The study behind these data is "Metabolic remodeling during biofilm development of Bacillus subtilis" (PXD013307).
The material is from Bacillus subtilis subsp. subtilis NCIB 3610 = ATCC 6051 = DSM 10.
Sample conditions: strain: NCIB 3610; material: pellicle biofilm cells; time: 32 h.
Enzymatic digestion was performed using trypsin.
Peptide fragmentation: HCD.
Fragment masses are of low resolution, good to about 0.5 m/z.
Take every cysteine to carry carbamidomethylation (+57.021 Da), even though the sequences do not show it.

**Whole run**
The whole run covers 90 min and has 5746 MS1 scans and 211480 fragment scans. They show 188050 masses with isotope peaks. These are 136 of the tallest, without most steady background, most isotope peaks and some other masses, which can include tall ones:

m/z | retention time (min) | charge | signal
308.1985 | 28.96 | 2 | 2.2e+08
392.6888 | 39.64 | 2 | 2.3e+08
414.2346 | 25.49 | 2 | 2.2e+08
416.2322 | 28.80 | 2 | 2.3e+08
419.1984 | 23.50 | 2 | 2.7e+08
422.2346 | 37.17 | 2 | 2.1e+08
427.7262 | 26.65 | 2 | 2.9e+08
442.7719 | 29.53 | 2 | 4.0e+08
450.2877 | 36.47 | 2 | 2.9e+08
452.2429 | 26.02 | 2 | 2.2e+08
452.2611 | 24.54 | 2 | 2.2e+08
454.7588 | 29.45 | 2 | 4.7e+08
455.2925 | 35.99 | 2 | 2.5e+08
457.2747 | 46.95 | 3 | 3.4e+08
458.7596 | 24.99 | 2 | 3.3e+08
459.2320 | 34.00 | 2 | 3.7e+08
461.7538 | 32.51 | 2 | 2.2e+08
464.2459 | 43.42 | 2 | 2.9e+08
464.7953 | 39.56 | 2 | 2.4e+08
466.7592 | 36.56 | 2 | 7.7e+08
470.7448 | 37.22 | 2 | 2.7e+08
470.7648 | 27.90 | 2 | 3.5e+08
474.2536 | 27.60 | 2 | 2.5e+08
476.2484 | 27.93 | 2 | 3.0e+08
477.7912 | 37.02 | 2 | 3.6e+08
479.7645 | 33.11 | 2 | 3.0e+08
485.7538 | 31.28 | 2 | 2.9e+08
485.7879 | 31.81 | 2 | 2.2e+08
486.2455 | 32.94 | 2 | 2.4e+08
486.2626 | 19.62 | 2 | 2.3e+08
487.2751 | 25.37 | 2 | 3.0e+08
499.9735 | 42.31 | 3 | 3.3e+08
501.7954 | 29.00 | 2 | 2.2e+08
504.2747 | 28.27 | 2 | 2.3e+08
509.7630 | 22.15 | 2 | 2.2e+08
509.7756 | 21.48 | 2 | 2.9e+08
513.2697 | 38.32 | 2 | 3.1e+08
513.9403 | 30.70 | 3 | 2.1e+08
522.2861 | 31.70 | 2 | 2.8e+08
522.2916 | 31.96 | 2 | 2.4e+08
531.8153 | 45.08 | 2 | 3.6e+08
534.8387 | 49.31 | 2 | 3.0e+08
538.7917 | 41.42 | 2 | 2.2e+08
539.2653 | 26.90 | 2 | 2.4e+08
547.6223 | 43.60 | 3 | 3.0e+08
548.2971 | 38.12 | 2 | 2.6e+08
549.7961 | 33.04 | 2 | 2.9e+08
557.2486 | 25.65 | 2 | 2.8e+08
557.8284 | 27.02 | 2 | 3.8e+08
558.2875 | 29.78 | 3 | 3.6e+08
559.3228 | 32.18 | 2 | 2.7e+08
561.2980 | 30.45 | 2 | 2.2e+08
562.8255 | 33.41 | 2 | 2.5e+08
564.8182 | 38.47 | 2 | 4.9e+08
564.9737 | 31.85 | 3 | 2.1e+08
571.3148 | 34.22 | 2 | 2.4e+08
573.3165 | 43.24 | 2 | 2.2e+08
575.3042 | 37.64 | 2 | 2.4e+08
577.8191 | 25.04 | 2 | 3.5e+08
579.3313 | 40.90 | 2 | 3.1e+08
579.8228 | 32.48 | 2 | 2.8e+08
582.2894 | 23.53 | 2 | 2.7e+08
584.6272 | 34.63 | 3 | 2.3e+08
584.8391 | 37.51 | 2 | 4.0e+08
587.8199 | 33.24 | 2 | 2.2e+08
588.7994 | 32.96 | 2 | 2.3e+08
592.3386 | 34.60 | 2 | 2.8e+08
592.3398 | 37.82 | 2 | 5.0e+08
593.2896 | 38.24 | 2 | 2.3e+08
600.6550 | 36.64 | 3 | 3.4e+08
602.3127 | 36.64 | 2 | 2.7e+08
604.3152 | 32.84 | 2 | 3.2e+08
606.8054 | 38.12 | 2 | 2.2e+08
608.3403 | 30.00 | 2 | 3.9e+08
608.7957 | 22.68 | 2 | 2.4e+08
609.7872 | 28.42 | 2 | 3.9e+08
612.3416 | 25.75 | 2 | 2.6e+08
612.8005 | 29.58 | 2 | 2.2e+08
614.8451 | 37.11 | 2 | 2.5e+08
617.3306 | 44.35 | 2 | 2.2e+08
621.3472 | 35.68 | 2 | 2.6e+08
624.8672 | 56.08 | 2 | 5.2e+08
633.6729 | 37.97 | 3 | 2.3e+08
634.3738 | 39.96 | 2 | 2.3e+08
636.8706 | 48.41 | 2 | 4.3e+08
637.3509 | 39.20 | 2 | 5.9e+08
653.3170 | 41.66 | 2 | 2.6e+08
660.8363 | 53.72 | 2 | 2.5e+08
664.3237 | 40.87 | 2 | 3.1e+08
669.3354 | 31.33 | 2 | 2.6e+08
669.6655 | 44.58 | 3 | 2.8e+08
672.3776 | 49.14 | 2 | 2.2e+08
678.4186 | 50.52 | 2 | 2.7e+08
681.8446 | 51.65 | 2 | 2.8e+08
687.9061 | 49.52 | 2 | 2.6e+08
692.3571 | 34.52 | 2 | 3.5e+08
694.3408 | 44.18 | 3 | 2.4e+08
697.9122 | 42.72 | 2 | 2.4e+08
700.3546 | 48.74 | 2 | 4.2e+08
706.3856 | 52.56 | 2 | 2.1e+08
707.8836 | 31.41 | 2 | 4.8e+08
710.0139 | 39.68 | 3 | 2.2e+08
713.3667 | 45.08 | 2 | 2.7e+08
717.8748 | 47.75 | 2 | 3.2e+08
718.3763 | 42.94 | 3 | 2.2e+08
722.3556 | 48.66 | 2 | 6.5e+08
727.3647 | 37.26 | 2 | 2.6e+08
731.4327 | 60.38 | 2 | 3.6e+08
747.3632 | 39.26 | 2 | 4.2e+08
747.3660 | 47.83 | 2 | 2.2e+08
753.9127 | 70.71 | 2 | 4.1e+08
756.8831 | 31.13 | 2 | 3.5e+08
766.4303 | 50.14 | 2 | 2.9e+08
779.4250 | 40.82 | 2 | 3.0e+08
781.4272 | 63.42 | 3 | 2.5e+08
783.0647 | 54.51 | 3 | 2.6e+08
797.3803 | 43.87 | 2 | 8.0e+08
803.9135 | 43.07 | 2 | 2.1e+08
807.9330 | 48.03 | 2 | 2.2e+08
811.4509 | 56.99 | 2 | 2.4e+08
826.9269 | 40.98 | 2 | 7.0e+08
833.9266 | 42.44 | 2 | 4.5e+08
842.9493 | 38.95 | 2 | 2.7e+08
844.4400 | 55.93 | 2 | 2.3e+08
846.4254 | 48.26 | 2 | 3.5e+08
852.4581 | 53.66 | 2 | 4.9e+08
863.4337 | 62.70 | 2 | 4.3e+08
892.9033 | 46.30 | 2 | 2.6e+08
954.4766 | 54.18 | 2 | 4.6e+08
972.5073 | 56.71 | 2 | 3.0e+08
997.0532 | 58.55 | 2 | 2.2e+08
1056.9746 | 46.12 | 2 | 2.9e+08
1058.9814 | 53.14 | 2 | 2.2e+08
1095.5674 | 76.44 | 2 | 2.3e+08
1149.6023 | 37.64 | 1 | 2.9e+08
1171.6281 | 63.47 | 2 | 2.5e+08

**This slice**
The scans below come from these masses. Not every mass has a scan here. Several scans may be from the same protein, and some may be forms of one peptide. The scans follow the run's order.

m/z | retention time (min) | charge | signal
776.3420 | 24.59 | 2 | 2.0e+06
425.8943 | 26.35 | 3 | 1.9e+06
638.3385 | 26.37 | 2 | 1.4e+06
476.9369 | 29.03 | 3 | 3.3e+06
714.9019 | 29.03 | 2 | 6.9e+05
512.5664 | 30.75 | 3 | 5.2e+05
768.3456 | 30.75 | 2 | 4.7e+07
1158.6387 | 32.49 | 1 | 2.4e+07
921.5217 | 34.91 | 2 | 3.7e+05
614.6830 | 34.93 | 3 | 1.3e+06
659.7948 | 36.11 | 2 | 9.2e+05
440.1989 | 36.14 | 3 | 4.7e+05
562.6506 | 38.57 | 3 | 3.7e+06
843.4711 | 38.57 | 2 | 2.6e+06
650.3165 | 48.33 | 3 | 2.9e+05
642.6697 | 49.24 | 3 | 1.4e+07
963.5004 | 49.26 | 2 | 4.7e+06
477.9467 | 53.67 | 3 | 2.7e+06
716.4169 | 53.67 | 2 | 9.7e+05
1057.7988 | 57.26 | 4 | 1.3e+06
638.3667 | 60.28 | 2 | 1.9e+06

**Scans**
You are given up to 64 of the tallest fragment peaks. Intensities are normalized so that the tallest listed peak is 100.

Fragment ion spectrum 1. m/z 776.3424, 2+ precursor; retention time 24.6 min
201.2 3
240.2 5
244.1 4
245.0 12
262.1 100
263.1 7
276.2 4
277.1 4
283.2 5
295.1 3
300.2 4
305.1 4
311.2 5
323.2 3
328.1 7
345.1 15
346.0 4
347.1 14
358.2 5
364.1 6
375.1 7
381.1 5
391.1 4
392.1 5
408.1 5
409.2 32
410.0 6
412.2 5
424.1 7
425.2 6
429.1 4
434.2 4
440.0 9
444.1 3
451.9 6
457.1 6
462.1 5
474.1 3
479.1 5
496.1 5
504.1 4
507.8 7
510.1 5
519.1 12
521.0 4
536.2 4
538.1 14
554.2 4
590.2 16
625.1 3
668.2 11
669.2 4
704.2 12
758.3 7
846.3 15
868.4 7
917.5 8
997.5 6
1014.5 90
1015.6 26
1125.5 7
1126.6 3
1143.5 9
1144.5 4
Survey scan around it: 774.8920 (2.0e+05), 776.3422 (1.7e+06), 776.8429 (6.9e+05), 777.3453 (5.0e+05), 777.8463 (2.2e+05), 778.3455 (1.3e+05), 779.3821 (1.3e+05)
ID: NM(ox)FEPAAANAGDAEK
P(correct): 0.99
From: Oligopeptide transport system permease protein OppC (oppC, P24139)
Peak assignments:
201.2 3 n/a
240.2 5 n/a
244.1 4 b2-H2O
245.0 12 b2-NH3
262.1 100 b2
263.1 7 n/a
276.2 4 y2
277.1 4 n/a
283.2 5 n/a
295.1 3 n/a
300.2 4 n/a
305.1 4 n/a
311.2 5 n/a
323.2 3 n/a
328.1 7 n/a
345.1 15 n/a
346.0 4 n/a
347.1 14 y3
358.2 5 n/a
364.1 6 n/a
375.1 7 n/a
381.1 5 a3
391.1 4 b3-H2O
392.1 5 b3-NH3
408.1 5 n/a
409.2 32 b3
410.0 6 b3 iso1
412.2 5 n/a
424.1 7 n/a
425.2 6 n/a
429.1 4 n/a
434.2 4 n/a
440.0 9 n/a
444.1 3 y4-H2O
451.9 6 n/a
457.1 6 n/a
462.1 5 y4
474.1 3 n/a
479.1 5 n/a
496.1 5 n/a
504.1 4 n/a
507.8 7 y11 2+
510.1 5 a4
519.1 12 y5
521.0 4 n/a
536.2 4 n/a
538.1 14 b4
554.2 4 n/a
590.2 16 y6
625.1 3 n/a
668.2 11 n/a
669.2 4 n/a
704.2 12 y7
758.3 7 y8-NH3
846.3 15 y9
868.4 7 n/a
917.5 8 y10
997.5 6 y11-NH3
1014.5 90 y11
1015.6 26 y11 iso1
1125.5 7 y12-H2O
1126.6 3 y12-H2O iso1
1143.5 9 y12
1144.5 4 y12 iso1

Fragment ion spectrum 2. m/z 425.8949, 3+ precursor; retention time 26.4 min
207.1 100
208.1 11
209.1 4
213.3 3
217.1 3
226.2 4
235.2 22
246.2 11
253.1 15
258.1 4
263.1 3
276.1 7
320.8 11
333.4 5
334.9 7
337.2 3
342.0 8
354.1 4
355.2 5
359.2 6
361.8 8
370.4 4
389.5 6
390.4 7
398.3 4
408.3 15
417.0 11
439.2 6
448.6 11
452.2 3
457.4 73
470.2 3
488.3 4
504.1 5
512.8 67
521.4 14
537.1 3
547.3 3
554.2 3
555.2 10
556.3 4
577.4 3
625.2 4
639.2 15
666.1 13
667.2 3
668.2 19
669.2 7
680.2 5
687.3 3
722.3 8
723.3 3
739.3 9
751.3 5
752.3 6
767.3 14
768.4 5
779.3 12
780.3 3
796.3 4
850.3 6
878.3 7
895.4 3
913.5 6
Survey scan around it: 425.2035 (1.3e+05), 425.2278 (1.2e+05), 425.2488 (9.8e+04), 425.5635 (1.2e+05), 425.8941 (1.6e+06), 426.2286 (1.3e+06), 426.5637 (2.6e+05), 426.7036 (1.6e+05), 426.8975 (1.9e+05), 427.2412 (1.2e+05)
ID: SFQPGRDELVK
P(correct): 0.99
From: Xanthine phosphoribosyltransferase (xpt, P42085)
Peak assignments:
207.1 100 a2
208.1 11 n/a
209.1 4 n/a
213.3 3 n/a
217.1 3 b2-H2O
226.2 4 n/a
235.2 22 b2
246.2 11 y2
253.1 15 n/a
258.1 4 n/a
263.1 3 n/a
276.1 7 n/a
320.8 11 n/a
333.4 5 n/a
334.9 7 n/a
337.2 3 n/a
342.0 8 n/a
354.1 4 n/a
355.2 5 n/a
359.2 6 y3
361.8 8 n/a
370.4 4 n/a
389.5 6 n/a
390.4 7 n/a
398.3 4 n/a
408.3 15 n/a
417.0 11 n/a
439.2 6 n/a
448.6 11 n/a
452.2 3 n/a
457.4 73 y8 2+
470.2 3 n/a
488.3 4 y4
504.1 5 n/a
512.8 67 y9-H2O 2+ or y9-NH3 2+
521.4 14 y9 2+
537.1 3 n/a
547.3 3 n/a
554.2 3 n/a
555.2 10 n/a
556.3 4 n/a
577.4 3 n/a
625.2 4 n/a
639.2 15 n/a
666.1 13 n/a
667.2 3 n/a
668.2 19 n/a
669.2 7 n/a
680.2 5 n/a
687.3 3 n/a
722.3 8 n/a
723.3 3 n/a
739.3 9 n/a
751.3 5 n/a
752.3 6 n/a
767.3 14 n/a
768.4 5 n/a
779.3 12 n/a
780.3 3 n/a
796.3 4 n/a
850.3 6 n/a
878.3 7 n/a
895.4 3 n/a
913.5 6 y8

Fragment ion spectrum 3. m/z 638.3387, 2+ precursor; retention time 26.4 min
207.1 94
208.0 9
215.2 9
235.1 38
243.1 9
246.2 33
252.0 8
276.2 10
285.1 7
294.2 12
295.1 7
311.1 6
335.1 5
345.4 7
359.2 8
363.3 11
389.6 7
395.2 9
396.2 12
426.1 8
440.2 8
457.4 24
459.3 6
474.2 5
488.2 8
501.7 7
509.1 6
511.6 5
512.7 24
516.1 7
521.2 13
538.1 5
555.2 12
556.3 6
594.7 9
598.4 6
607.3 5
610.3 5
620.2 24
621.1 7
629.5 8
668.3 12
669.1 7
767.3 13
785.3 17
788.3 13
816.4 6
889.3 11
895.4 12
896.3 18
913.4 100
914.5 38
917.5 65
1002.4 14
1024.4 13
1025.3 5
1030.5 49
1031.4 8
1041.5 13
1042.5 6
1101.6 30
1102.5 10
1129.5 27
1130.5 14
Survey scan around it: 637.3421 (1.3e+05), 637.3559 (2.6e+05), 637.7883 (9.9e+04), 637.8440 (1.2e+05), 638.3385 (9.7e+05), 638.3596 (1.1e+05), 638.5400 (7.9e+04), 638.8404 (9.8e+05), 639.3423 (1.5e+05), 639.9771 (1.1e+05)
The same neutral mass as scan 2, at another charge and at about the same time. The peaks in common include scan 2's b2, y2, y3, y4, y8, y8 2+ and y9 2+.
ID: SFQPGRDELVK
P(correct): 0.99
From: Xanthine phosphoribosyltransferase (xpt, P42085)
Peak assignments:
207.1 94 a2
208.0 9 n/a
215.2 9 n/a
235.1 38 b2
243.1 9 n/a
246.2 33 y2
252.0 8 n/a
276.2 10 n/a
285.1 7 n/a
294.2 12 n/a
295.1 7 n/a
311.1 6 n/a
335.1 5 a3
345.4 7 n/a
359.2 8 y3
363.3 11 b3
389.6 7 n/a
395.2 9 n/a
396.2 12 n/a
426.1 8 n/a
440.2 8 n/a
457.4 24 y8 2+
459.3 6 n/a
474.2 5 n/a
488.2 8 y4
501.7 7 n/a
509.1 6 n/a
511.6 5 n/a
512.7 24 n/a
516.1 7 n/a
521.2 13 y9 2+
538.1 5 n/a
555.2 12 n/a
556.3 6 n/a
594.7 9 y10 2+
598.4 6 n/a
607.3 5 n/a
610.3 5 n/a
620.2 24 n/a
621.1 7 n/a
629.5 8 precursor-H2O 2+
668.3 12 n/a
669.1 7 n/a
767.3 13 n/a
785.3 17 n/a
788.3 13 b7
816.4 6 y7
889.3 11 n/a
895.4 12 y8-H2O
896.3 18 n/a
913.4 100 y8
914.5 38 y8 iso1
917.5 65 b8
1002.4 14 n/a
1024.4 13 n/a
1025.3 5 n/a
1030.5 49 b9
1031.4 8 b9 iso1
1041.5 13 y9
1042.5 6 y9 iso1
1101.6 30 a10
1102.5 10 n/a
1129.5 27 b10
1130.5 14 b10 iso1

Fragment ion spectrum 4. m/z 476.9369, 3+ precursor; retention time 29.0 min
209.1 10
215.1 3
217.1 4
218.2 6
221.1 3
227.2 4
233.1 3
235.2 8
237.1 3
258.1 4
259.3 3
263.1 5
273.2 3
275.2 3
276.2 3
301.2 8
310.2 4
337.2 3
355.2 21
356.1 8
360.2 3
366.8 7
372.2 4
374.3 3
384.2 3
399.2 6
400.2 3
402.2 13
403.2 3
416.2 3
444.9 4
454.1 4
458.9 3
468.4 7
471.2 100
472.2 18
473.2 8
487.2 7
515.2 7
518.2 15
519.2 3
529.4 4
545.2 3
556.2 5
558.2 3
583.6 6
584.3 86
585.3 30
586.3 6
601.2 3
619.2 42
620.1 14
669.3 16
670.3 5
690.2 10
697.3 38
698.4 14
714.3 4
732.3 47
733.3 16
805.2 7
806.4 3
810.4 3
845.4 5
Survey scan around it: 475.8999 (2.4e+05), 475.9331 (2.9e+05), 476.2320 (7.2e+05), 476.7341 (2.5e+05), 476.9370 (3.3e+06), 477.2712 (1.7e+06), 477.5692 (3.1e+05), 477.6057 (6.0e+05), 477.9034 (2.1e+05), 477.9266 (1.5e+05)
ID: RAGADLIITYHAK
P(correct): 0.99
From: Delta-aminolevulinic acid dehydratase (hemB, P30950)
Peak assignments:
209.1 10 n/a
215.1 3 n/a
217.1 4 n/a
218.2 6 n/a
221.1 3 n/a
227.2 4 n/a
233.1 3 n/a
235.2 8 n/a
237.1 3 n/a
258.1 4 n/a
259.3 3 n/a
263.1 5 n/a
273.2 3 n/a
275.2 3 n/a
276.2 3 n/a
301.2 8 n/a
310.2 4 n/a
337.2 3 y3-H2O
355.2 21 y3
356.1 8 n/a
360.2 3 n/a
366.8 7 n/a
372.2 4 n/a
374.3 3 n/a
384.2 3 n/a
399.2 6 n/a
400.2 3 n/a
402.2 13 n/a
403.2 3 n/a
416.2 3 n/a
444.9 4 n/a
454.1 4 b5-NH3
458.9 3 n/a
468.4 7 n/a
471.2 100 n/a
472.2 18 n/a
473.2 8 n/a
487.2 7 n/a
515.2 7 n/a
518.2 15 y4
519.2 3 y4 iso1
529.4 4 n/a
545.2 3 n/a
556.2 5 n/a
558.2 3 n/a
583.6 6 n/a
584.3 86 b6
585.3 30 b6 iso1
586.3 6 n/a
601.2 3 n/a
619.2 42 y5
620.1 14 y5 iso1
669.3 16 a7
670.3 5 n/a
690.2 10 n/a
697.3 38 b7
698.4 14 b7 iso1
714.3 4 n/a
732.3 47 y6
733.3 16 y6 iso1
805.2 7 n/a
806.4 3 n/a
810.4 3 b8
845.4 5 y7

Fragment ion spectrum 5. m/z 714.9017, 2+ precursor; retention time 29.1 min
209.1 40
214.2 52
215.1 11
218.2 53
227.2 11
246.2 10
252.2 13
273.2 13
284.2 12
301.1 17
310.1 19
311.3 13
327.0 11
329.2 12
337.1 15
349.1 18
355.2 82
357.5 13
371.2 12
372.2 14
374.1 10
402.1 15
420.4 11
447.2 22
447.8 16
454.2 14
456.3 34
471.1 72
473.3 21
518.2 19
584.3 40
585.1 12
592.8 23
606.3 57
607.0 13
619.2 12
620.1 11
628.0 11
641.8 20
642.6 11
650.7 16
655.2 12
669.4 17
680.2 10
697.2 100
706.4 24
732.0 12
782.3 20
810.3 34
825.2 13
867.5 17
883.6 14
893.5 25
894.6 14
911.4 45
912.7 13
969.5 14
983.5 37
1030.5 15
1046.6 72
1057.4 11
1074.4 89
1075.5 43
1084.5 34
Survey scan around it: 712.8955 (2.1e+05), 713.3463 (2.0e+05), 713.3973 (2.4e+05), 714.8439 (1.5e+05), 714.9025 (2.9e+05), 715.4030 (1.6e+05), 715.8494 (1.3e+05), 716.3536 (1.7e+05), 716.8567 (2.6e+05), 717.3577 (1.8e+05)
The same neutral mass as scan 4, in a different charge state and at about the same time. The peaks in common include that scan's b6, b7, b8, y3, y4 and y5.
ID: RAGADLIITYHAK
P(correct): 0.99
From: Delta-aminolevulinic acid dehydratase (hemB, P30950)
Peak assignments:
209.1 40 n/a
214.2 52 n/a
215.1 11 n/a
218.2 53 y2
227.2 11 n/a
246.2 10 n/a
252.2 13 n/a
273.2 13 n/a
284.2 12 n/a
301.1 17 n/a
310.1 19 n/a
311.3 13 n/a
327.0 11 n/a
329.2 12 n/a
337.1 15 y3-H2O
349.1 18 n/a
355.2 82 y3
357.5 13 n/a
371.2 12 n/a
372.2 14 n/a
374.1 10 n/a
402.1 15 n/a
420.4 11 n/a
447.2 22 n/a
447.8 16 n/a
454.2 14 b5-NH3
456.3 34 b9 2+
471.1 72 b5
473.3 21 n/a
518.2 19 y4
584.3 40 b6
585.1 12 b6 iso1
592.8 23 n/a
606.3 57 b11 2+
607.0 13 n/a
619.2 12 y5
620.1 11 n/a
628.0 11 n/a
641.8 20 n/a
642.6 11 n/a
650.7 16 n/a
655.2 12 n/a
669.4 17 n/a
680.2 10 b7-NH3
697.2 100 b7
706.4 24 n/a
732.0 12 n/a
782.3 20 n/a
810.3 34 b8
825.2 13 n/a
867.5 17 n/a
883.6 14 n/a
893.5 25 b9-H2O
894.6 14 b9-H2O iso1
911.4 45 b9
912.7 13 n/a
969.5 14 n/a
983.5 37 n/a
1030.5 15 n/a
1046.6 72 n/a
1057.4 11 b10-NH3
1074.4 89 b10
1075.5 43 b10 iso1
1084.5 34 n/a

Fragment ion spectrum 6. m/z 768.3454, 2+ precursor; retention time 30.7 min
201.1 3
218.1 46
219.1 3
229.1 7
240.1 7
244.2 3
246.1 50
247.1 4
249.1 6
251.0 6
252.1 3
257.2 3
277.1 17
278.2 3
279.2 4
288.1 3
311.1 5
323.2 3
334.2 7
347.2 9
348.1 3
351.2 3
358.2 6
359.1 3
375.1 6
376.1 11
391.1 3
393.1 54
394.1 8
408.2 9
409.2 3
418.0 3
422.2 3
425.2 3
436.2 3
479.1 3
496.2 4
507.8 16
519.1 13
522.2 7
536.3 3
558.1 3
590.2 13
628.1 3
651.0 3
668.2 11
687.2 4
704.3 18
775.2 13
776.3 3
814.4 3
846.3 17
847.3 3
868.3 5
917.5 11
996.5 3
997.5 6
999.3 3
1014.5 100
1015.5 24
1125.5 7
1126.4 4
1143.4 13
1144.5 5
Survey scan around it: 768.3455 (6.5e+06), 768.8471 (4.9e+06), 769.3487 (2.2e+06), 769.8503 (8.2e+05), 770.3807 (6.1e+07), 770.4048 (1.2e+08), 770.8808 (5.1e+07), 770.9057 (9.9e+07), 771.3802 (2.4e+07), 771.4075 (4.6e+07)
Relative to scan 1, this peptide measures about 15.99 Da lighter. Recurring here: scan 1's y5, y6, y7, y9, y10, y11, y11 2+ and y12. Moved by the same mass: scan 1's b2 to 246.1, b3 to 393.1, b4 to 522.2.
ID: NMFEPAAANAGDAEK
P(correct): 0.99
From: Oligopeptide transport system permease protein OppC (oppC, P24139)
Peak assignments:
201.1 3 n/a
218.1 46 a2
219.1 3 n/a
229.1 7 b2-NH3
240.1 7 n/a
244.2 3 n/a
246.1 50 b2
247.1 4 n/a
249.1 6 n/a
251.0 6 n/a
252.1 3 n/a
257.2 3 n/a
277.1 17 n/a
278.2 3 n/a
279.2 4 n/a
288.1 3 n/a
311.1 5 n/a
323.2 3 n/a
334.2 7 n/a
347.2 9 y3
348.1 3 n/a
351.2 3 n/a
358.2 6 n/a
359.1 3 n/a
375.1 6 b3-H2O
376.1 11 b3-NH3
391.1 3 n/a
393.1 54 b3
394.1 8 b3 iso1
408.2 9 n/a
409.2 3 n/a
418.0 3 n/a
422.2 3 n/a
425.2 3 n/a
436.2 3 n/a
479.1 3 n/a
496.2 4 n/a
507.8 16 y11 2+
519.1 13 y5
522.2 7 b4
536.3 3 n/a
558.1 3 n/a
590.2 13 y6
628.1 3 n/a
651.0 3 n/a
668.2 11 n/a
687.2 4 y7-NH3
704.3 18 y7
775.2 13 y8
776.3 3 y8 iso1
814.4 3 n/a
846.3 17 y9
847.3 3 y9 iso1
868.3 5 n/a
917.5 11 y10
996.5 3 y11-H2O
997.5 6 y11-NH3
999.3 3 b10-H2O
1014.5 100 y11
1015.5 24 y11 iso1
1125.5 7 y12-H2O
1126.4 4 n/a
1143.4 13 y12
1144.5 5 y12 iso1

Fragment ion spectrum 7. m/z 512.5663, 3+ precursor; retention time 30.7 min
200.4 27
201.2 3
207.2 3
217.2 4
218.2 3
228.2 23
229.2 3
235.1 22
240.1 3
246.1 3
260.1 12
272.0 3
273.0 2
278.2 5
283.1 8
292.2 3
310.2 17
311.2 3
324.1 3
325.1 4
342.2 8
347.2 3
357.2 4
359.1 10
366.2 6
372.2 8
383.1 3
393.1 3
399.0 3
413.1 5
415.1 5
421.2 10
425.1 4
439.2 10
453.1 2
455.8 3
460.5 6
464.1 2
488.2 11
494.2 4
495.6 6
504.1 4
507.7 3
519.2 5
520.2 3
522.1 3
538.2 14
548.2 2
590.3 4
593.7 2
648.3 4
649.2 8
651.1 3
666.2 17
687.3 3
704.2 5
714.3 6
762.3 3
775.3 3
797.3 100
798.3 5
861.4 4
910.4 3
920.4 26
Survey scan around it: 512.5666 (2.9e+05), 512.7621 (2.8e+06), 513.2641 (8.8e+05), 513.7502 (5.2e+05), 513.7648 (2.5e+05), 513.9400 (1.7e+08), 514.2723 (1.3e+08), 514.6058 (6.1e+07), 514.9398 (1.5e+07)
The same neutral mass as scan 6, at another charge and at about the same time. Shared peaks include that scan's b2, b3, b4, y3, y5, y6, y7 and y8.
ID: NMFEPAAANAGDAEK
P(correct): 0.90
From: Oligopeptide transport system permease protein OppC (oppC, P24139)
Peak assignments:
200.4 27 n/a
201.2 3 n/a
207.2 3 n/a
217.2 4 n/a
218.2 3 n/a
228.2 23 b2-H2O
229.2 3 n/a
235.1 22 n/a
240.1 3 n/a
246.1 3 b2
260.1 12 y5 2+
272.0 3 n/a
273.0 2 n/a
278.2 5 n/a
283.1 8 n/a
292.2 3 n/a
310.2 17 b5 2+
311.2 3 n/a
324.1 3 n/a
325.1 4 n/a
342.2 8 n/a
347.2 3 y3
357.2 4 n/a
359.1 10 n/a
366.2 6 n/a
372.2 8 b7-H2O 2+
383.1 3 n/a
393.1 3 b3
399.0 3 n/a
413.1 5 n/a
415.1 5 n/a
421.2 10 n/a
425.1 4 n/a
439.2 10 n/a
453.1 2 n/a
455.8 3 n/a
460.5 6 n/a
464.1 2 n/a
488.2 11 n/a
494.2 4 n/a
495.6 6 n/a
504.1 4 n/a
507.7 3 n/a
519.2 5 y5
520.2 3 n/a
522.1 3 b4
538.2 14 b11 2+
548.2 2 n/a
590.3 4 y6
593.7 2 n/a
648.3 4 n/a
649.2 8 n/a
651.1 3 n/a
666.2 17 n/a
687.3 3 n/a
704.2 5 y7
714.3 6 n/a
762.3 3 n/a
775.3 3 y8
797.3 100 n/a
798.3 5 n/a
861.4 4 n/a
910.4 3 n/a
920.4 26 n/a

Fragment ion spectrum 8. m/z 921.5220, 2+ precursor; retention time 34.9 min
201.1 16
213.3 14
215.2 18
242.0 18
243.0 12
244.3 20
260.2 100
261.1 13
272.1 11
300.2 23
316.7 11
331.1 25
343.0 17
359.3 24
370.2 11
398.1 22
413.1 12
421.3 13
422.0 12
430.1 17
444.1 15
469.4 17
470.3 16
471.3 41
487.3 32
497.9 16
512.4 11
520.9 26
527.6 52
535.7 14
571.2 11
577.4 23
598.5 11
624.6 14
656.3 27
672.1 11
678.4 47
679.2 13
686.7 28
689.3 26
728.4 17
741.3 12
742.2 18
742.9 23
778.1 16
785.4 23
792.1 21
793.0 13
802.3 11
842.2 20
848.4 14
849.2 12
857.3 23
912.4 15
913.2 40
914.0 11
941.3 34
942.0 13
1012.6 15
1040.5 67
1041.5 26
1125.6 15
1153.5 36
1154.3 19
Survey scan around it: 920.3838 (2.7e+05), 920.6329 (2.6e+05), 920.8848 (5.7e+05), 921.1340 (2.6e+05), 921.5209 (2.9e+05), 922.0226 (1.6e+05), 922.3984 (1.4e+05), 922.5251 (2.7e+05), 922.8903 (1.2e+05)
ID: RKIEEEGVVLSDQVLK
P(correct): 0.99
From: Xanthine phosphoribosyltransferase (xpt, P42085)
Peak assignments:
201.1 16 n/a
213.3 14 n/a
215.2 18 n/a
242.0 18 n/a
243.0 12 n/a
244.3 20 n/a
260.2 100 y2
261.1 13 n/a
272.1 11 n/a
300.2 23 n/a
316.7 11 n/a
331.1 25 n/a
343.0 17 n/a
359.3 24 y3
370.2 11 a3
398.1 22 b3
413.1 12 n/a
421.3 13 n/a
422.0 12 n/a
430.1 17 n/a
444.1 15 n/a
469.4 17 n/a
470.3 16 n/a
471.3 41 b8 2+
487.3 32 y4
497.9 16 n/a
512.4 11 n/a
520.9 26 n/a
527.6 52 b4
535.7 14 n/a
571.2 11 n/a
577.4 23 n/a
598.5 11 n/a
624.6 14 n/a
656.3 27 b5
672.1 11 n/a
678.4 47 b12 2+
679.2 13 n/a
686.7 28 n/a
689.3 26 y6
728.4 17 n/a
741.3 12 n/a
742.2 18 n/a
742.9 23 n/a
778.1 16 n/a
785.4 23 b6
792.1 21 n/a
793.0 13 n/a
802.3 11 y7
842.2 20 b7
848.4 14 n/a
849.2 12 n/a
857.3 23 n/a
912.4 15 precursor-H2O 2+
913.2 40 n/a
914.0 11 n/a
941.3 34 b8
942.0 13 n/a
1012.6 15 n/a
1040.5 67 b9
1041.5 26 b9 iso1
1125.6 15 n/a
1153.5 36 b10
1154.3 19 b10 iso1

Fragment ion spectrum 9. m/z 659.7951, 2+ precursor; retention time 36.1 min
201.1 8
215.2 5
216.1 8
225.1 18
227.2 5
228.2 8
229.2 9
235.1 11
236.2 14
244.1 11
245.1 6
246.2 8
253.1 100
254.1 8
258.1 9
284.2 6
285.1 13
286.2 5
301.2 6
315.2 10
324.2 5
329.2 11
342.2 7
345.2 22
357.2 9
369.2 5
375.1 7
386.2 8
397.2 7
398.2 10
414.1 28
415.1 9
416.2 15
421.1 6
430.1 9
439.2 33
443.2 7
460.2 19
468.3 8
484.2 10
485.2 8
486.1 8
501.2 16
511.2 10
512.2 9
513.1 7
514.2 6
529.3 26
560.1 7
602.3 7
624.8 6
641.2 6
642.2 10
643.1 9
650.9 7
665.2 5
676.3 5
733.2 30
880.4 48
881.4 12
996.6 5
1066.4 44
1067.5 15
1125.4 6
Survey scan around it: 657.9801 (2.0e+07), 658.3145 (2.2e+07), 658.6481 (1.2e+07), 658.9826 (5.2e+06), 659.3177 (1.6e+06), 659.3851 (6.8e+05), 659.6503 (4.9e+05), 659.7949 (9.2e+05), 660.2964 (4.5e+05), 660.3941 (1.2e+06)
ID: DHWFGTDDLGR
P(correct): 0.99
From: Oligopeptide transport system permease protein OppC (oppC, P24139)
Peak assignments:
201.1 8 n/a
215.2 5 y2-NH3
216.1 8 n/a
225.1 18 a2
227.2 5 n/a
228.2 8 n/a
229.2 9 n/a
235.1 11 b2-H2O
236.2 14 n/a
244.1 11 n/a
245.1 6 n/a
246.2 8 n/a
253.1 100 b2
254.1 8 n/a
258.1 9 n/a
284.2 6 n/a
285.1 13 n/a
286.2 5 n/a
301.2 6 n/a
315.2 10 n/a
324.2 5 n/a
329.2 11 n/a
342.2 7 n/a
345.2 22 y3
357.2 9 n/a
369.2 5 n/a
375.1 7 n/a
386.2 8 n/a
397.2 7 n/a
398.2 10 n/a
414.1 28 n/a
415.1 9 n/a
416.2 15 n/a
421.1 6 b3-H2O
430.1 9 b7 2+
439.2 33 b3
443.2 7 y4-NH3
460.2 19 y4
468.3 8 n/a
484.2 10 n/a
485.2 8 n/a
486.1 8 n/a
501.2 16 n/a
511.2 10 n/a
512.2 9 n/a
513.1 7 n/a
514.2 6 n/a
529.3 26 n/a
560.1 7 n/a
602.3 7 y10 2+
624.8 6 n/a
641.2 6 n/a
642.2 10 n/a
643.1 9 n/a
650.9 7 precursor-H2O 2+
665.2 5 n/a
676.3 5 y6
733.2 30 y7
880.4 48 y8
881.4 12 y8 iso1
996.6 5 n/a
1066.4 44 y9
1067.5 15 y9 iso1
1125.4 6 n/a

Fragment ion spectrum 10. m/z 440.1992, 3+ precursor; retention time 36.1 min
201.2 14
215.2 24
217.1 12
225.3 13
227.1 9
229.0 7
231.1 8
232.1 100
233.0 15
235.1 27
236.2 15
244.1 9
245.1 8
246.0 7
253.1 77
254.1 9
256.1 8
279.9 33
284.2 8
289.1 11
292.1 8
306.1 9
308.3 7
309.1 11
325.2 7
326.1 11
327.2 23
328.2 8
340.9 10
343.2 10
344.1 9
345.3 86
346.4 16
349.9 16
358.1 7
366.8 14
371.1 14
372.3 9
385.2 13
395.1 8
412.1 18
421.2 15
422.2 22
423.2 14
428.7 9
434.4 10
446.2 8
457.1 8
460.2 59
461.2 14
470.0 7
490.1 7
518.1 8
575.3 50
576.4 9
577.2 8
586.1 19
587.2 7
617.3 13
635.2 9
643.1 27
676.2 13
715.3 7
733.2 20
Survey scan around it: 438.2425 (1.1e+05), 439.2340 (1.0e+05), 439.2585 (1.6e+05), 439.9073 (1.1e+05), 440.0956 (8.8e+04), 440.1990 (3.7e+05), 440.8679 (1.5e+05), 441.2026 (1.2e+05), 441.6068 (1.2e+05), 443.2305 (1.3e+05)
Same neutral mass as scan 9, at another charge and at about the same time. Shared peaks include scan 9's b2, y3, y4, y6 and y7.
ID: DHWFGTDDLGR
P(correct): 0.99
From: Oligopeptide transport system permease protein OppC (oppC, P24139)
Peak assignments:
201.2 14 n/a
215.2 24 n/a
217.1 12 n/a
225.3 13 n/a
227.1 9 n/a
229.0 7 n/a
231.1 8 n/a
232.1 100 y2
233.0 15 n/a
235.1 27 n/a
236.2 15 n/a
244.1 9 n/a
245.1 8 n/a
246.0 7 n/a
253.1 77 b2
254.1 9 n/a
256.1 8 n/a
279.9 33 n/a
284.2 8 n/a
289.1 11 n/a
292.1 8 n/a
306.1 9 n/a
308.3 7 n/a
309.1 11 n/a
325.2 7 n/a
326.1 11 n/a
327.2 23 y3-H2O
328.2 8 n/a
340.9 10 n/a
343.2 10 n/a
344.1 9 n/a
345.3 86 y3
346.4 16 n/a
349.9 16 n/a
358.1 7 y7-H2O 2+
366.8 14 n/a
371.1 14 n/a
372.3 9 n/a
385.2 13 n/a
395.1 8 n/a
412.1 18 n/a
421.2 15 b3-H2O or b7-H2O 2+
422.2 22 n/a
423.2 14 n/a
428.7 9 n/a
434.4 10 precursor-H2O 3+
446.2 8 n/a
457.1 8 n/a
460.2 59 y4
461.2 14 y4 iso1
470.0 7 n/a
490.1 7 n/a
518.1 8 n/a
575.3 50 y5
576.4 9 y5 iso1
577.2 8 n/a
586.1 19 b4
587.2 7 b4 iso1
617.3 13 n/a
635.2 9 n/a
643.1 27 b5
676.2 13 y6
715.3 7 y7-H2O
733.2 20 y7

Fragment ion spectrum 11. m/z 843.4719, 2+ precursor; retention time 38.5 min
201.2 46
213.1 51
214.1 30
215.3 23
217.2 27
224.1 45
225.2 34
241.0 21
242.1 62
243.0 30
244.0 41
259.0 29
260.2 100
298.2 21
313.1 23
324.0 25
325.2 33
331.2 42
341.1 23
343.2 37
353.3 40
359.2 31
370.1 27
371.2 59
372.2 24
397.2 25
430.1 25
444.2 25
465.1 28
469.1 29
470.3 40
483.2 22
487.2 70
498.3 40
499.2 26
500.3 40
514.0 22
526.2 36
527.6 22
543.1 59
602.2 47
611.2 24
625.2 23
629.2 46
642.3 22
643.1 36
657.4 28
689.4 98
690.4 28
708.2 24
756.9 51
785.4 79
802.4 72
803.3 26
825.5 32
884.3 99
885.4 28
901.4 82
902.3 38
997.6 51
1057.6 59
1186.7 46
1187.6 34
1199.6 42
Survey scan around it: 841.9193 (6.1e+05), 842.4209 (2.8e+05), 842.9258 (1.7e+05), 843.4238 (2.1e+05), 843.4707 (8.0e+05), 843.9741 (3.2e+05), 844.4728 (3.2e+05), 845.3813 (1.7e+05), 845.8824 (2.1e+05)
Compared with scan 8, the neutral mass is about 156.10 Da lighter. The peaks in common include that scan's y2, y3, y4, y6 and y7. Shifted by that mass: scan 8's b3 to 242.1 (b2 here), b4 to 371.2 (b3 here), b5 to 500.3 (b4 here), b6 to 629.2 (b5 here), b8 to 785.4 (b7 here).
ID: KIEEEGVVLSDQVLK
P(correct): 0.99
From: Xanthine phosphoribosyltransferase (xpt, P42085)
Peak assignments:
201.2 46 n/a
213.1 51 n/a
214.1 30 n/a
215.3 23 n/a
217.2 27 n/a
224.1 45 b2-H2O
225.2 34 n/a
241.0 21 n/a
242.1 62 b2
243.0 30 n/a
244.0 41 n/a
259.0 29 n/a
260.2 100 y2
298.2 21 n/a
313.1 23 n/a
324.0 25 n/a
325.2 33 n/a
331.2 42 n/a
341.1 23 y3-H2O
343.2 37 a3
353.3 40 n/a
359.2 31 y3
370.1 27 n/a
371.2 59 b3
372.2 24 n/a
397.2 25 n/a
430.1 25 n/a
444.2 25 n/a
465.1 28 n/a
469.1 29 n/a
470.3 40 n/a
483.2 22 b4-NH3
487.2 70 y4
498.3 40 n/a
499.2 26 n/a
500.3 40 b4
514.0 22 n/a
526.2 36 n/a
527.6 22 n/a
543.1 59 n/a
602.2 47 y5
611.2 24 b5-H2O
625.2 23 n/a
629.2 46 b5
642.3 22 n/a
643.1 36 n/a
657.4 28 n/a
689.4 98 y6
690.4 28 y6 iso1
708.2 24 n/a
756.9 51 n/a
785.4 79 b7
802.4 72 y7
803.3 26 y7 iso1
825.5 32 n/a
884.3 99 n/a
885.4 28 n/a
901.4 82 y8
902.3 38 y8 iso1
997.6 51 b9
1057.6 59 y10
1186.7 46 y11
1187.6 34 y11 iso1
1199.6 42 b11

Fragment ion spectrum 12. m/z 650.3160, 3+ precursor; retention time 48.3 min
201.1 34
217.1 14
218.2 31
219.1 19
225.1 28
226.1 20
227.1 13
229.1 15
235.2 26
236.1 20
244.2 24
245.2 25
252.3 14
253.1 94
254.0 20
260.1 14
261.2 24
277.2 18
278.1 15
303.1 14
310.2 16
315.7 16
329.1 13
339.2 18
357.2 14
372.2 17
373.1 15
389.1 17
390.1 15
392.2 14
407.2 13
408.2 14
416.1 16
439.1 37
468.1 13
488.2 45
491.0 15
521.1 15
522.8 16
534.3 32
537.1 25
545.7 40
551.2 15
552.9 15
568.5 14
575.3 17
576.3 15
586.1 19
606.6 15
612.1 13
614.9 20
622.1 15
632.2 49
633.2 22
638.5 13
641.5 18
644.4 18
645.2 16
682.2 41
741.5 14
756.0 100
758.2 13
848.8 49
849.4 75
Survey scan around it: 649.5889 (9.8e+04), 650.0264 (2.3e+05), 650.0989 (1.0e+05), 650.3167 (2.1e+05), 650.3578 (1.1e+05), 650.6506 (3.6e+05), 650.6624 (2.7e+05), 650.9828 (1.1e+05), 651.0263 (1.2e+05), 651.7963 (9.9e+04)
ID: DHWFGTDDLGRDIFVR
P(correct): 0.90
From: Oligopeptide transport system permease protein OppC (oppC, P24139)
Peak assignments:
201.1 34 n/a
217.1 14 n/a
218.2 31 n/a
219.1 19 n/a
225.1 28 a2
226.1 20 n/a
227.1 13 n/a
229.1 15 n/a
235.2 26 n/a
236.1 20 n/a
244.2 24 n/a
245.2 25 n/a
252.3 14 n/a
253.1 94 b2
254.0 20 n/a
260.1 14 n/a
261.2 24 n/a
277.2 18 n/a
278.1 15 n/a
303.1 14 n/a
310.2 16 n/a
315.7 16 n/a
329.1 13 n/a
339.2 18 n/a
357.2 14 n/a
372.2 17 n/a
373.1 15 n/a
389.1 17 n/a
390.1 15 n/a
392.2 14 n/a
407.2 13 n/a
408.2 14 n/a
416.1 16 n/a
439.1 37 b3
468.1 13 n/a
488.2 45 y8 2+
491.0 15 n/a
521.1 15 n/a
522.8 16 n/a
534.3 32 y4
537.1 25 n/a
545.7 40 y9 2+
551.2 15 n/a
552.9 15 n/a
568.5 14 n/a
575.3 17 n/a
576.3 15 n/a
586.1 19 b4
606.6 15 n/a
612.1 13 n/a
614.9 20 n/a
622.1 15 n/a
632.2 49 n/a
633.2 22 n/a
638.5 13 n/a
641.5 18 n/a
644.4 18 precursor-H2O 3+
645.2 16 n/a
682.2 41 y12 2+
741.5 14 n/a
756.0 100 y13 2+
758.2 13 n/a
848.8 49 n/a
849.4 75 y14 2+

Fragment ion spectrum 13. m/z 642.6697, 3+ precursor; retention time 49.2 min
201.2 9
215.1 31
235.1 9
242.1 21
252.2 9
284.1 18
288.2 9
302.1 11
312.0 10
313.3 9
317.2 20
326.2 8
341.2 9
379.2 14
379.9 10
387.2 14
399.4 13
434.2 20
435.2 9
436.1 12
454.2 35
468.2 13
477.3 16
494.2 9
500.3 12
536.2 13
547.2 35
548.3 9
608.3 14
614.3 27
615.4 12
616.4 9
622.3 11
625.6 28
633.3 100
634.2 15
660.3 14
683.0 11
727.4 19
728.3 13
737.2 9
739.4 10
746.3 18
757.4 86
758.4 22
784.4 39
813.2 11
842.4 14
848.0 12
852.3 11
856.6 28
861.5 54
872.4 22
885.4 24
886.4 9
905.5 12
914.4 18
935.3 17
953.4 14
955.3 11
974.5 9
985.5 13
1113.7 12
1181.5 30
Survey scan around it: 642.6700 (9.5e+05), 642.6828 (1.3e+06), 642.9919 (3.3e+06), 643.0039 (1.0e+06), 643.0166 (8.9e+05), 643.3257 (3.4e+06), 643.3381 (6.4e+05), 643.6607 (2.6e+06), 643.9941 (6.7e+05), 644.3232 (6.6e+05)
ID: VDSFLNHQIDPLLMQR
P(correct): 0.99
From: Xanthine phosphoribosyltransferase (xpt, P42085)
Peak assignments:
201.2 9 n/a
215.1 31 b2
235.1 9 n/a
242.1 21 n/a
252.2 9 n/a
284.1 18 b3-H2O
288.2 9 n/a
302.1 11 b3
312.0 10 n/a
313.3 9 n/a
317.2 20 n/a
326.2 8 n/a
341.2 9 n/a
379.2 14 y6 2+
379.9 10 n/a
387.2 14 n/a
399.4 13 n/a
434.2 20 y3
435.2 9 n/a
436.1 12 n/a
454.2 35 n/a
468.2 13 n/a
477.3 16 n/a
494.2 9 n/a
500.3 12 n/a
536.2 13 n/a
547.2 35 y4
548.3 9 y4 iso1
608.3 14 n/a
614.3 27 n/a
615.4 12 n/a
616.4 9 n/a
622.3 11 n/a
625.6 28 n/a
633.3 100 n/a
634.2 15 n/a
660.3 14 y5
683.0 11 y11 2+
727.4 19 n/a
728.3 13 n/a
737.2 9 n/a
739.4 10 y12 2+ or y6-H2O
746.3 18 n/a
757.4 86 y6
758.4 22 y6 iso1
784.4 39 n/a
813.2 11 y13 2+ or b7
842.4 14 n/a
848.0 12 n/a
852.3 11 n/a
856.6 28 y14 2+
861.5 54 n/a
872.4 22 y7
885.4 24 n/a
886.4 9 n/a
905.5 12 n/a
914.4 18 y15 2+
935.3 17 n/a
953.4 14 n/a
955.3 11 n/a
974.5 9 n/a
985.5 13 y8
1113.7 12 y9
1181.5 30 n/a

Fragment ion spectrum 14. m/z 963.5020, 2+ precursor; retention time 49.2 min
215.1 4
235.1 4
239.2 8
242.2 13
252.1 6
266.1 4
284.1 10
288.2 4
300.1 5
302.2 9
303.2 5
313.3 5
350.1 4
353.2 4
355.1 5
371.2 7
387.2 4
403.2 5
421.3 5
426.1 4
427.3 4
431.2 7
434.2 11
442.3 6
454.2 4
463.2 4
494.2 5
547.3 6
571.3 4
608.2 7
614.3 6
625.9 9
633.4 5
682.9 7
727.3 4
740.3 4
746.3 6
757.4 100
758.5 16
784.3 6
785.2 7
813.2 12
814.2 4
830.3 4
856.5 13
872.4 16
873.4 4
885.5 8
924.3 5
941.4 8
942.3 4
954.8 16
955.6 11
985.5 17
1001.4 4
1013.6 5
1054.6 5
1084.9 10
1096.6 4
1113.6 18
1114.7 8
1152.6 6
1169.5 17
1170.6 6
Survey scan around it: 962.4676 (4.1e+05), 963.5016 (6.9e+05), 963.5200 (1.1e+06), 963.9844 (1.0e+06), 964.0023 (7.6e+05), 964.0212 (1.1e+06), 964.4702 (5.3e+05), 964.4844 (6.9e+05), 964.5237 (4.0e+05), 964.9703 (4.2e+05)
Same neutral mass as scan 13, in a different charge state and at about the same time. The peaks in common include that scan's y3, y4, y6, y7, y8, y9, y11 2+ and y14 2+.
ID: VDSFLNHQIDPLLMQR
P(correct): 0.99
From: Xanthine phosphoribosyltransferase (xpt, P42085)
Peak assignments:
215.1 4 b2
235.1 4 n/a
239.2 8 n/a
242.2 13 n/a
252.1 6 n/a
266.1 4 n/a
284.1 10 b3-H2O
288.2 4 n/a
300.1 5 n/a
302.2 9 b3
303.2 5 n/a
313.3 5 n/a
350.1 4 n/a
353.2 4 n/a
355.1 5 n/a
371.2 7 n/a
387.2 4 n/a
403.2 5 n/a
421.3 5 n/a
426.1 4 n/a
427.3 4 n/a
431.2 7 b4-H2O
434.2 11 y3
442.3 6 n/a
454.2 4 n/a
463.2 4 n/a
494.2 5 n/a
547.3 6 y4
571.3 4 n/a
608.2 7 n/a
614.3 6 n/a
625.9 9 y10 2+
633.4 5 n/a
682.9 7 y11 2+
727.3 4 n/a
740.3 4 y6-NH3
746.3 6 n/a
757.4 100 y6
758.5 16 y6 iso1
784.3 6 n/a
785.2 7 n/a
813.2 12 y13 2+ or b7
814.2 4 n/a
830.3 4 n/a
856.5 13 y14 2+
872.4 16 y7
873.4 4 y7 iso1
885.5 8 n/a
924.3 5 b8-NH3
941.4 8 b8
942.3 4 b8 iso1
954.8 16 precursor-H2O 2+
955.6 11 n/a
985.5 17 y8
1001.4 4 n/a
1013.6 5 n/a
1054.6 5 b9
1084.9 10 n/a
1096.6 4 y9-NH3
1113.6 18 y9
1114.7 8 y9 iso1
1152.6 6 b10-NH3
1169.5 17 b10
1170.6 6 b10 iso1

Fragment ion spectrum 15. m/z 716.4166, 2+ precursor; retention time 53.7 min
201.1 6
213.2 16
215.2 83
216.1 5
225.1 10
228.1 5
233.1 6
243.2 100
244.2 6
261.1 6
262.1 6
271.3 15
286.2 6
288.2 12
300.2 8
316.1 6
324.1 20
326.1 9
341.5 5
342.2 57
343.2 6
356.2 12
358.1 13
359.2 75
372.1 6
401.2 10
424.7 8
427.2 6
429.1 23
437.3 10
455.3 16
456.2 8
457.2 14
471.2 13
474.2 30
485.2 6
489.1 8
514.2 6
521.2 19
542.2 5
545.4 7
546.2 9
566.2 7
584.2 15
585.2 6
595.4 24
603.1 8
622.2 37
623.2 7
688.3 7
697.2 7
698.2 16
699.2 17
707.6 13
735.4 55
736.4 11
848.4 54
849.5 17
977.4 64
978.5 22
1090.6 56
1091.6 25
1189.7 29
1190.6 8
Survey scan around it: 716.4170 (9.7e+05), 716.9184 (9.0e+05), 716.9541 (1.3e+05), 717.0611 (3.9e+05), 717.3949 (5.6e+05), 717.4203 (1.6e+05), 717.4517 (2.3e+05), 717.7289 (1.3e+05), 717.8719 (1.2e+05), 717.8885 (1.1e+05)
ID: EIVLEILTSMKR
P(correct): 0.99
From: Delta-aminolevulinic acid dehydratase (hemB, P30950)
Peak assignments:
201.1 6 n/a
213.2 16 n/a
215.2 83 a2
216.1 5 n/a
225.1 10 b2-H2O
228.1 5 n/a
233.1 6 n/a
243.2 100 b2
244.2 6 n/a
261.1 6 n/a
262.1 6 n/a
271.3 15 n/a
286.2 6 y2-NH3
288.2 12 n/a
300.2 8 n/a
316.1 6 n/a
324.1 20 b3-H2O
326.1 9 n/a
341.5 5 n/a
342.2 57 b3
343.2 6 n/a
356.2 12 n/a
358.1 13 n/a
359.2 75 y6-H2O 2+
372.1 6 n/a
401.2 10 n/a
424.7 8 y7 2+
427.2 6 a4
429.1 23 n/a
437.3 10 b4-H2O
455.3 16 b4
456.2 8 n/a
457.2 14 n/a
471.2 13 n/a
474.2 30 n/a
485.2 6 n/a
489.1 8 n/a
514.2 6 n/a
521.2 19 y4
542.2 5 n/a
545.4 7 n/a
546.2 9 n/a
566.2 7 b5-H2O
584.2 15 b5
585.2 6 b5 iso1
595.4 24 y10 2+
603.1 8 n/a
622.2 37 y5
623.2 7 y5 iso1
688.3 7 n/a
697.2 7 b6
698.2 16 n/a
699.2 17 n/a
707.6 13 precursor-H2O 2+
735.4 55 y6
736.4 11 y6 iso1
848.4 54 y7
849.5 17 y7 iso1
977.4 64 y8
978.5 22 y8 iso1
1090.6 56 y9
1091.6 25 y9 iso1
1189.7 29 y10
1190.6 8 y10 iso1

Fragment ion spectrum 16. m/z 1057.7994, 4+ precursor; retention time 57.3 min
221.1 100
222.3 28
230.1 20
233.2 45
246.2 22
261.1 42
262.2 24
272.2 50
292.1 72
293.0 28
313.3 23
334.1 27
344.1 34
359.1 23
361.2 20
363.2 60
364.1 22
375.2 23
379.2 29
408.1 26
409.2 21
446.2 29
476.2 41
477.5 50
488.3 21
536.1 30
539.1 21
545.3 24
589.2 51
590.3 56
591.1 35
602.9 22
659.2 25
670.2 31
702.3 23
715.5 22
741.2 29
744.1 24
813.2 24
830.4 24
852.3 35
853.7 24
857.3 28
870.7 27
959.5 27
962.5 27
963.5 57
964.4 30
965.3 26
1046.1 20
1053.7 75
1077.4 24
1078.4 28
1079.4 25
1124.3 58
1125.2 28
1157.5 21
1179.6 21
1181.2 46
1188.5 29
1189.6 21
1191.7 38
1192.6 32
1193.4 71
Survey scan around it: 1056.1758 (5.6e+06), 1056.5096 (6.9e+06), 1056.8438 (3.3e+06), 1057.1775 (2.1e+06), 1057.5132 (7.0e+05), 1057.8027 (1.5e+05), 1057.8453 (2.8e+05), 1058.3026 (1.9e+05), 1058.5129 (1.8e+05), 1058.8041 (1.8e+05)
ID: QTESQIAVSGTHLSDQDHVLIIDDFLANGQAAHGLVSIVK selected as M+1
P(correct): 0.50
Runners-up: QTESQIAVSGTHLSDQDHVLIIDDFLAN(deam)GQAAHGLVSIVK, 0.35
Either deamidation, or the instrument picked a heavier isotope.
From: Xanthine phosphoribosyltransferase (xpt, P42085)
Peak assignments, taking the likeliest candidate:
221.1 100 n/a
222.3 28 n/a
230.1 20 b2
233.2 45 n/a
246.2 22 y2
261.1 42 n/a
262.2 24 n/a
272.2 50 n/a
292.1 72 n/a
293.0 28 n/a
313.3 23 n/a
334.1 27 n/a
344.1 34 n/a
359.1 23 b3 or y3
361.2 20 n/a
363.2 60 n/a
364.1 22 n/a
375.2 23 n/a
379.2 29 n/a
408.1 26 n/a
409.2 21 n/a
446.2 29 b4 or y4
476.2 41 n/a
477.5 50 n/a
488.3 21 n/a
536.1 30 n/a
539.1 21 n/a
545.3 24 y5
589.2 51 n/a
590.3 56 n/a
591.1 35 n/a
602.9 22 n/a
659.2 25 n/a
670.2 31 n/a
702.3 23 n/a
715.5 22 y7
741.2 29 n/a
744.1 24 n/a
813.2 24 y16 2+
830.4 24 n/a
852.3 35 y8
853.7 24 n/a
857.3 28 b8
870.7 27 y17 2+
959.5 27 n/a
962.5 27 n/a
963.5 57 n/a
964.4 30 n/a
965.3 26 n/a
1046.1 20 n/a
1053.7 75 n/a
1077.4 24 n/a
1078.4 28 n/a
1079.4 25 n/a
1124.3 58 y32 3+
1125.2 28 n/a
1157.5 21 y33 3+
1179.6 21 y12
1181.2 46 y34 3+
1188.5 29 n/a
1189.6 21 n/a
1191.7 38 n/a
1192.6 32 n/a
1193.4 71 n/a

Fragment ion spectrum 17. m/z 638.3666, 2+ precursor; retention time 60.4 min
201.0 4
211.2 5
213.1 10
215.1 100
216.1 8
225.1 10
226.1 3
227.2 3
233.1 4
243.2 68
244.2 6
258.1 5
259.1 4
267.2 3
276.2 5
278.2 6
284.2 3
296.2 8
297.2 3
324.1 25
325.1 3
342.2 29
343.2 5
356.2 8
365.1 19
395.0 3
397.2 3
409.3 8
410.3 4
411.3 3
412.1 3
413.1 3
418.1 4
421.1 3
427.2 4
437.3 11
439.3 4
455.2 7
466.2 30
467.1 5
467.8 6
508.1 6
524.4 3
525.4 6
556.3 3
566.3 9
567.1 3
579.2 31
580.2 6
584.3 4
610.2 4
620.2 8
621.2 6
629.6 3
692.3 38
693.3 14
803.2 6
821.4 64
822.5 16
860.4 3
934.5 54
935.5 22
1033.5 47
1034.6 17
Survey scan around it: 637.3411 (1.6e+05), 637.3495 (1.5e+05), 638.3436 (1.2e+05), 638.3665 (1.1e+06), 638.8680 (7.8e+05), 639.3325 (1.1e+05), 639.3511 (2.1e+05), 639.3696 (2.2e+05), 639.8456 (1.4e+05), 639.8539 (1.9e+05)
Compared with scan 15, the neutral mass is about 156.10 Da lighter. Recurring here: scan 15's b2, b3, b4 and b5. Shifted by that mass: that scan's y4 to 365.1 (y3 here), y5 to 466.2 (y4 here), y6 to 579.2 (y5 here), y7 to 692.3 (y6 here), y8 to 821.4 (y7 here).
ID: EIVLEILTSMK
P(correct): 0.99
From: Delta-aminolevulinic acid dehydratase (hemB, P30950)
Peak assignments:
201.0 4 n/a
211.2 5 n/a
213.1 10 n/a
215.1 100 a2
216.1 8 n/a
225.1 10 b2-H2O
226.1 3 n/a
227.2 3 n/a
233.1 4 n/a
243.2 68 b2
244.2 6 n/a
258.1 5 n/a
259.1 4 n/a
267.2 3 n/a
276.2 5 n/a
278.2 6 y2
284.2 3 n/a
296.2 8 n/a
297.2 3 n/a
324.1 25 b3-H2O
325.1 3 n/a
342.2 29 b3
343.2 5 n/a
356.2 8 n/a
365.1 19 y3
395.0 3 n/a
397.2 3 n/a
409.3 8 n/a
410.3 4 n/a
411.3 3 n/a
412.1 3 n/a
413.1 3 n/a
418.1 4 n/a
421.1 3 n/a
427.2 4 a4
437.3 11 b4-H2O
439.3 4 n/a
455.2 7 b4
466.2 30 y4
467.1 5 y4 iso1
467.8 6 n/a
508.1 6 n/a
524.4 3 n/a
525.4 6 n/a
556.3 3 a5
566.3 9 b5-H2O
567.1 3 b5-H2O iso1
579.2 31 y5
580.2 6 y5 iso1
584.3 4 b5
610.2 4 n/a
620.2 8 n/a
621.2 6 n/a
629.6 3 n/a
692.3 38 y6
693.3 14 y6 iso1
803.2 6 n/a
821.4 64 y7
822.5 16 y7 iso1
860.4 3 n/a
934.5 54 y8
935.5 22 y8 iso1
1033.5 47 y9
1034.6 17 y9 iso1

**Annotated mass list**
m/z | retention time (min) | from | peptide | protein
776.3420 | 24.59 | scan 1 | NM(ox)FEPAAANAGDAEK | oppC
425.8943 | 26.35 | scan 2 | SFQPGRDELVK | xpt
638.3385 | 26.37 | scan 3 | SFQPGRDELVK | xpt
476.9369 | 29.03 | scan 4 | RAGADLIITYHAK | hemB
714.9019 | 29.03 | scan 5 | RAGADLIITYHAK | hemB
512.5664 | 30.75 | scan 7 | NMFEPAAANAGDAEK | oppC
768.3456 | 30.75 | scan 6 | NMFEPAAANAGDAEK | oppC
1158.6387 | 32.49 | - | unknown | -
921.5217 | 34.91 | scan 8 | RKIEEEGVVLSDQVLK | xpt
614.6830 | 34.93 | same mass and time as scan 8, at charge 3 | RKIEEEGVVLSDQVLK | xpt
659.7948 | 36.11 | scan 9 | DHWFGTDDLGR | oppC
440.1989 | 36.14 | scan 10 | DHWFGTDDLGR | oppC
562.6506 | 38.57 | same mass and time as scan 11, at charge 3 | KIEEEGVVLSDQVLK | xpt
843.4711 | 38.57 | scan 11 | KIEEEGVVLSDQVLK | xpt
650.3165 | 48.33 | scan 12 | DHWFGTDDLGRDIFVR | oppC
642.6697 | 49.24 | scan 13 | VDSFLNHQIDPLLMQR | xpt
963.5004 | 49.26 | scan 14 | VDSFLNHQIDPLLMQR | xpt
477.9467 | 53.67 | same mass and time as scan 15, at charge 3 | EIVLEILTSMKR | hemB
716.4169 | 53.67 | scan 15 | EIVLEILTSMKR | hemB
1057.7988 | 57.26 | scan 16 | QTESQIAVSGTHLSDQDHVLIIDDFLANGQAAHGLVSIVK selected as M+1 (uncertain) | xpt
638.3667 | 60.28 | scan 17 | EIVLEILTSMK | hemB

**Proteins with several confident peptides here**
- Scans 1, 6, 7, 9, 10 and 12: 3 peptides of Oligopeptide transport system permease protein OppC (oppC, P24139). These scans cover residues 7-21 and 83-98 of its 305 residues.
- Scans 2, 3, 8, 11, 13, 14 and 16: 5 peptides of Xanthine phosphoribosyltransferase (xpt, P42085). These scans cover residues 6-37, 102-141 and 157-167 of its 194 residues.
- Scans 4, 5, 15 and 17: 3 peptides of Delta-aminolevulinic acid dehydratase (hemB, P30950). These scans cover residues 293-316 of its 324 residues.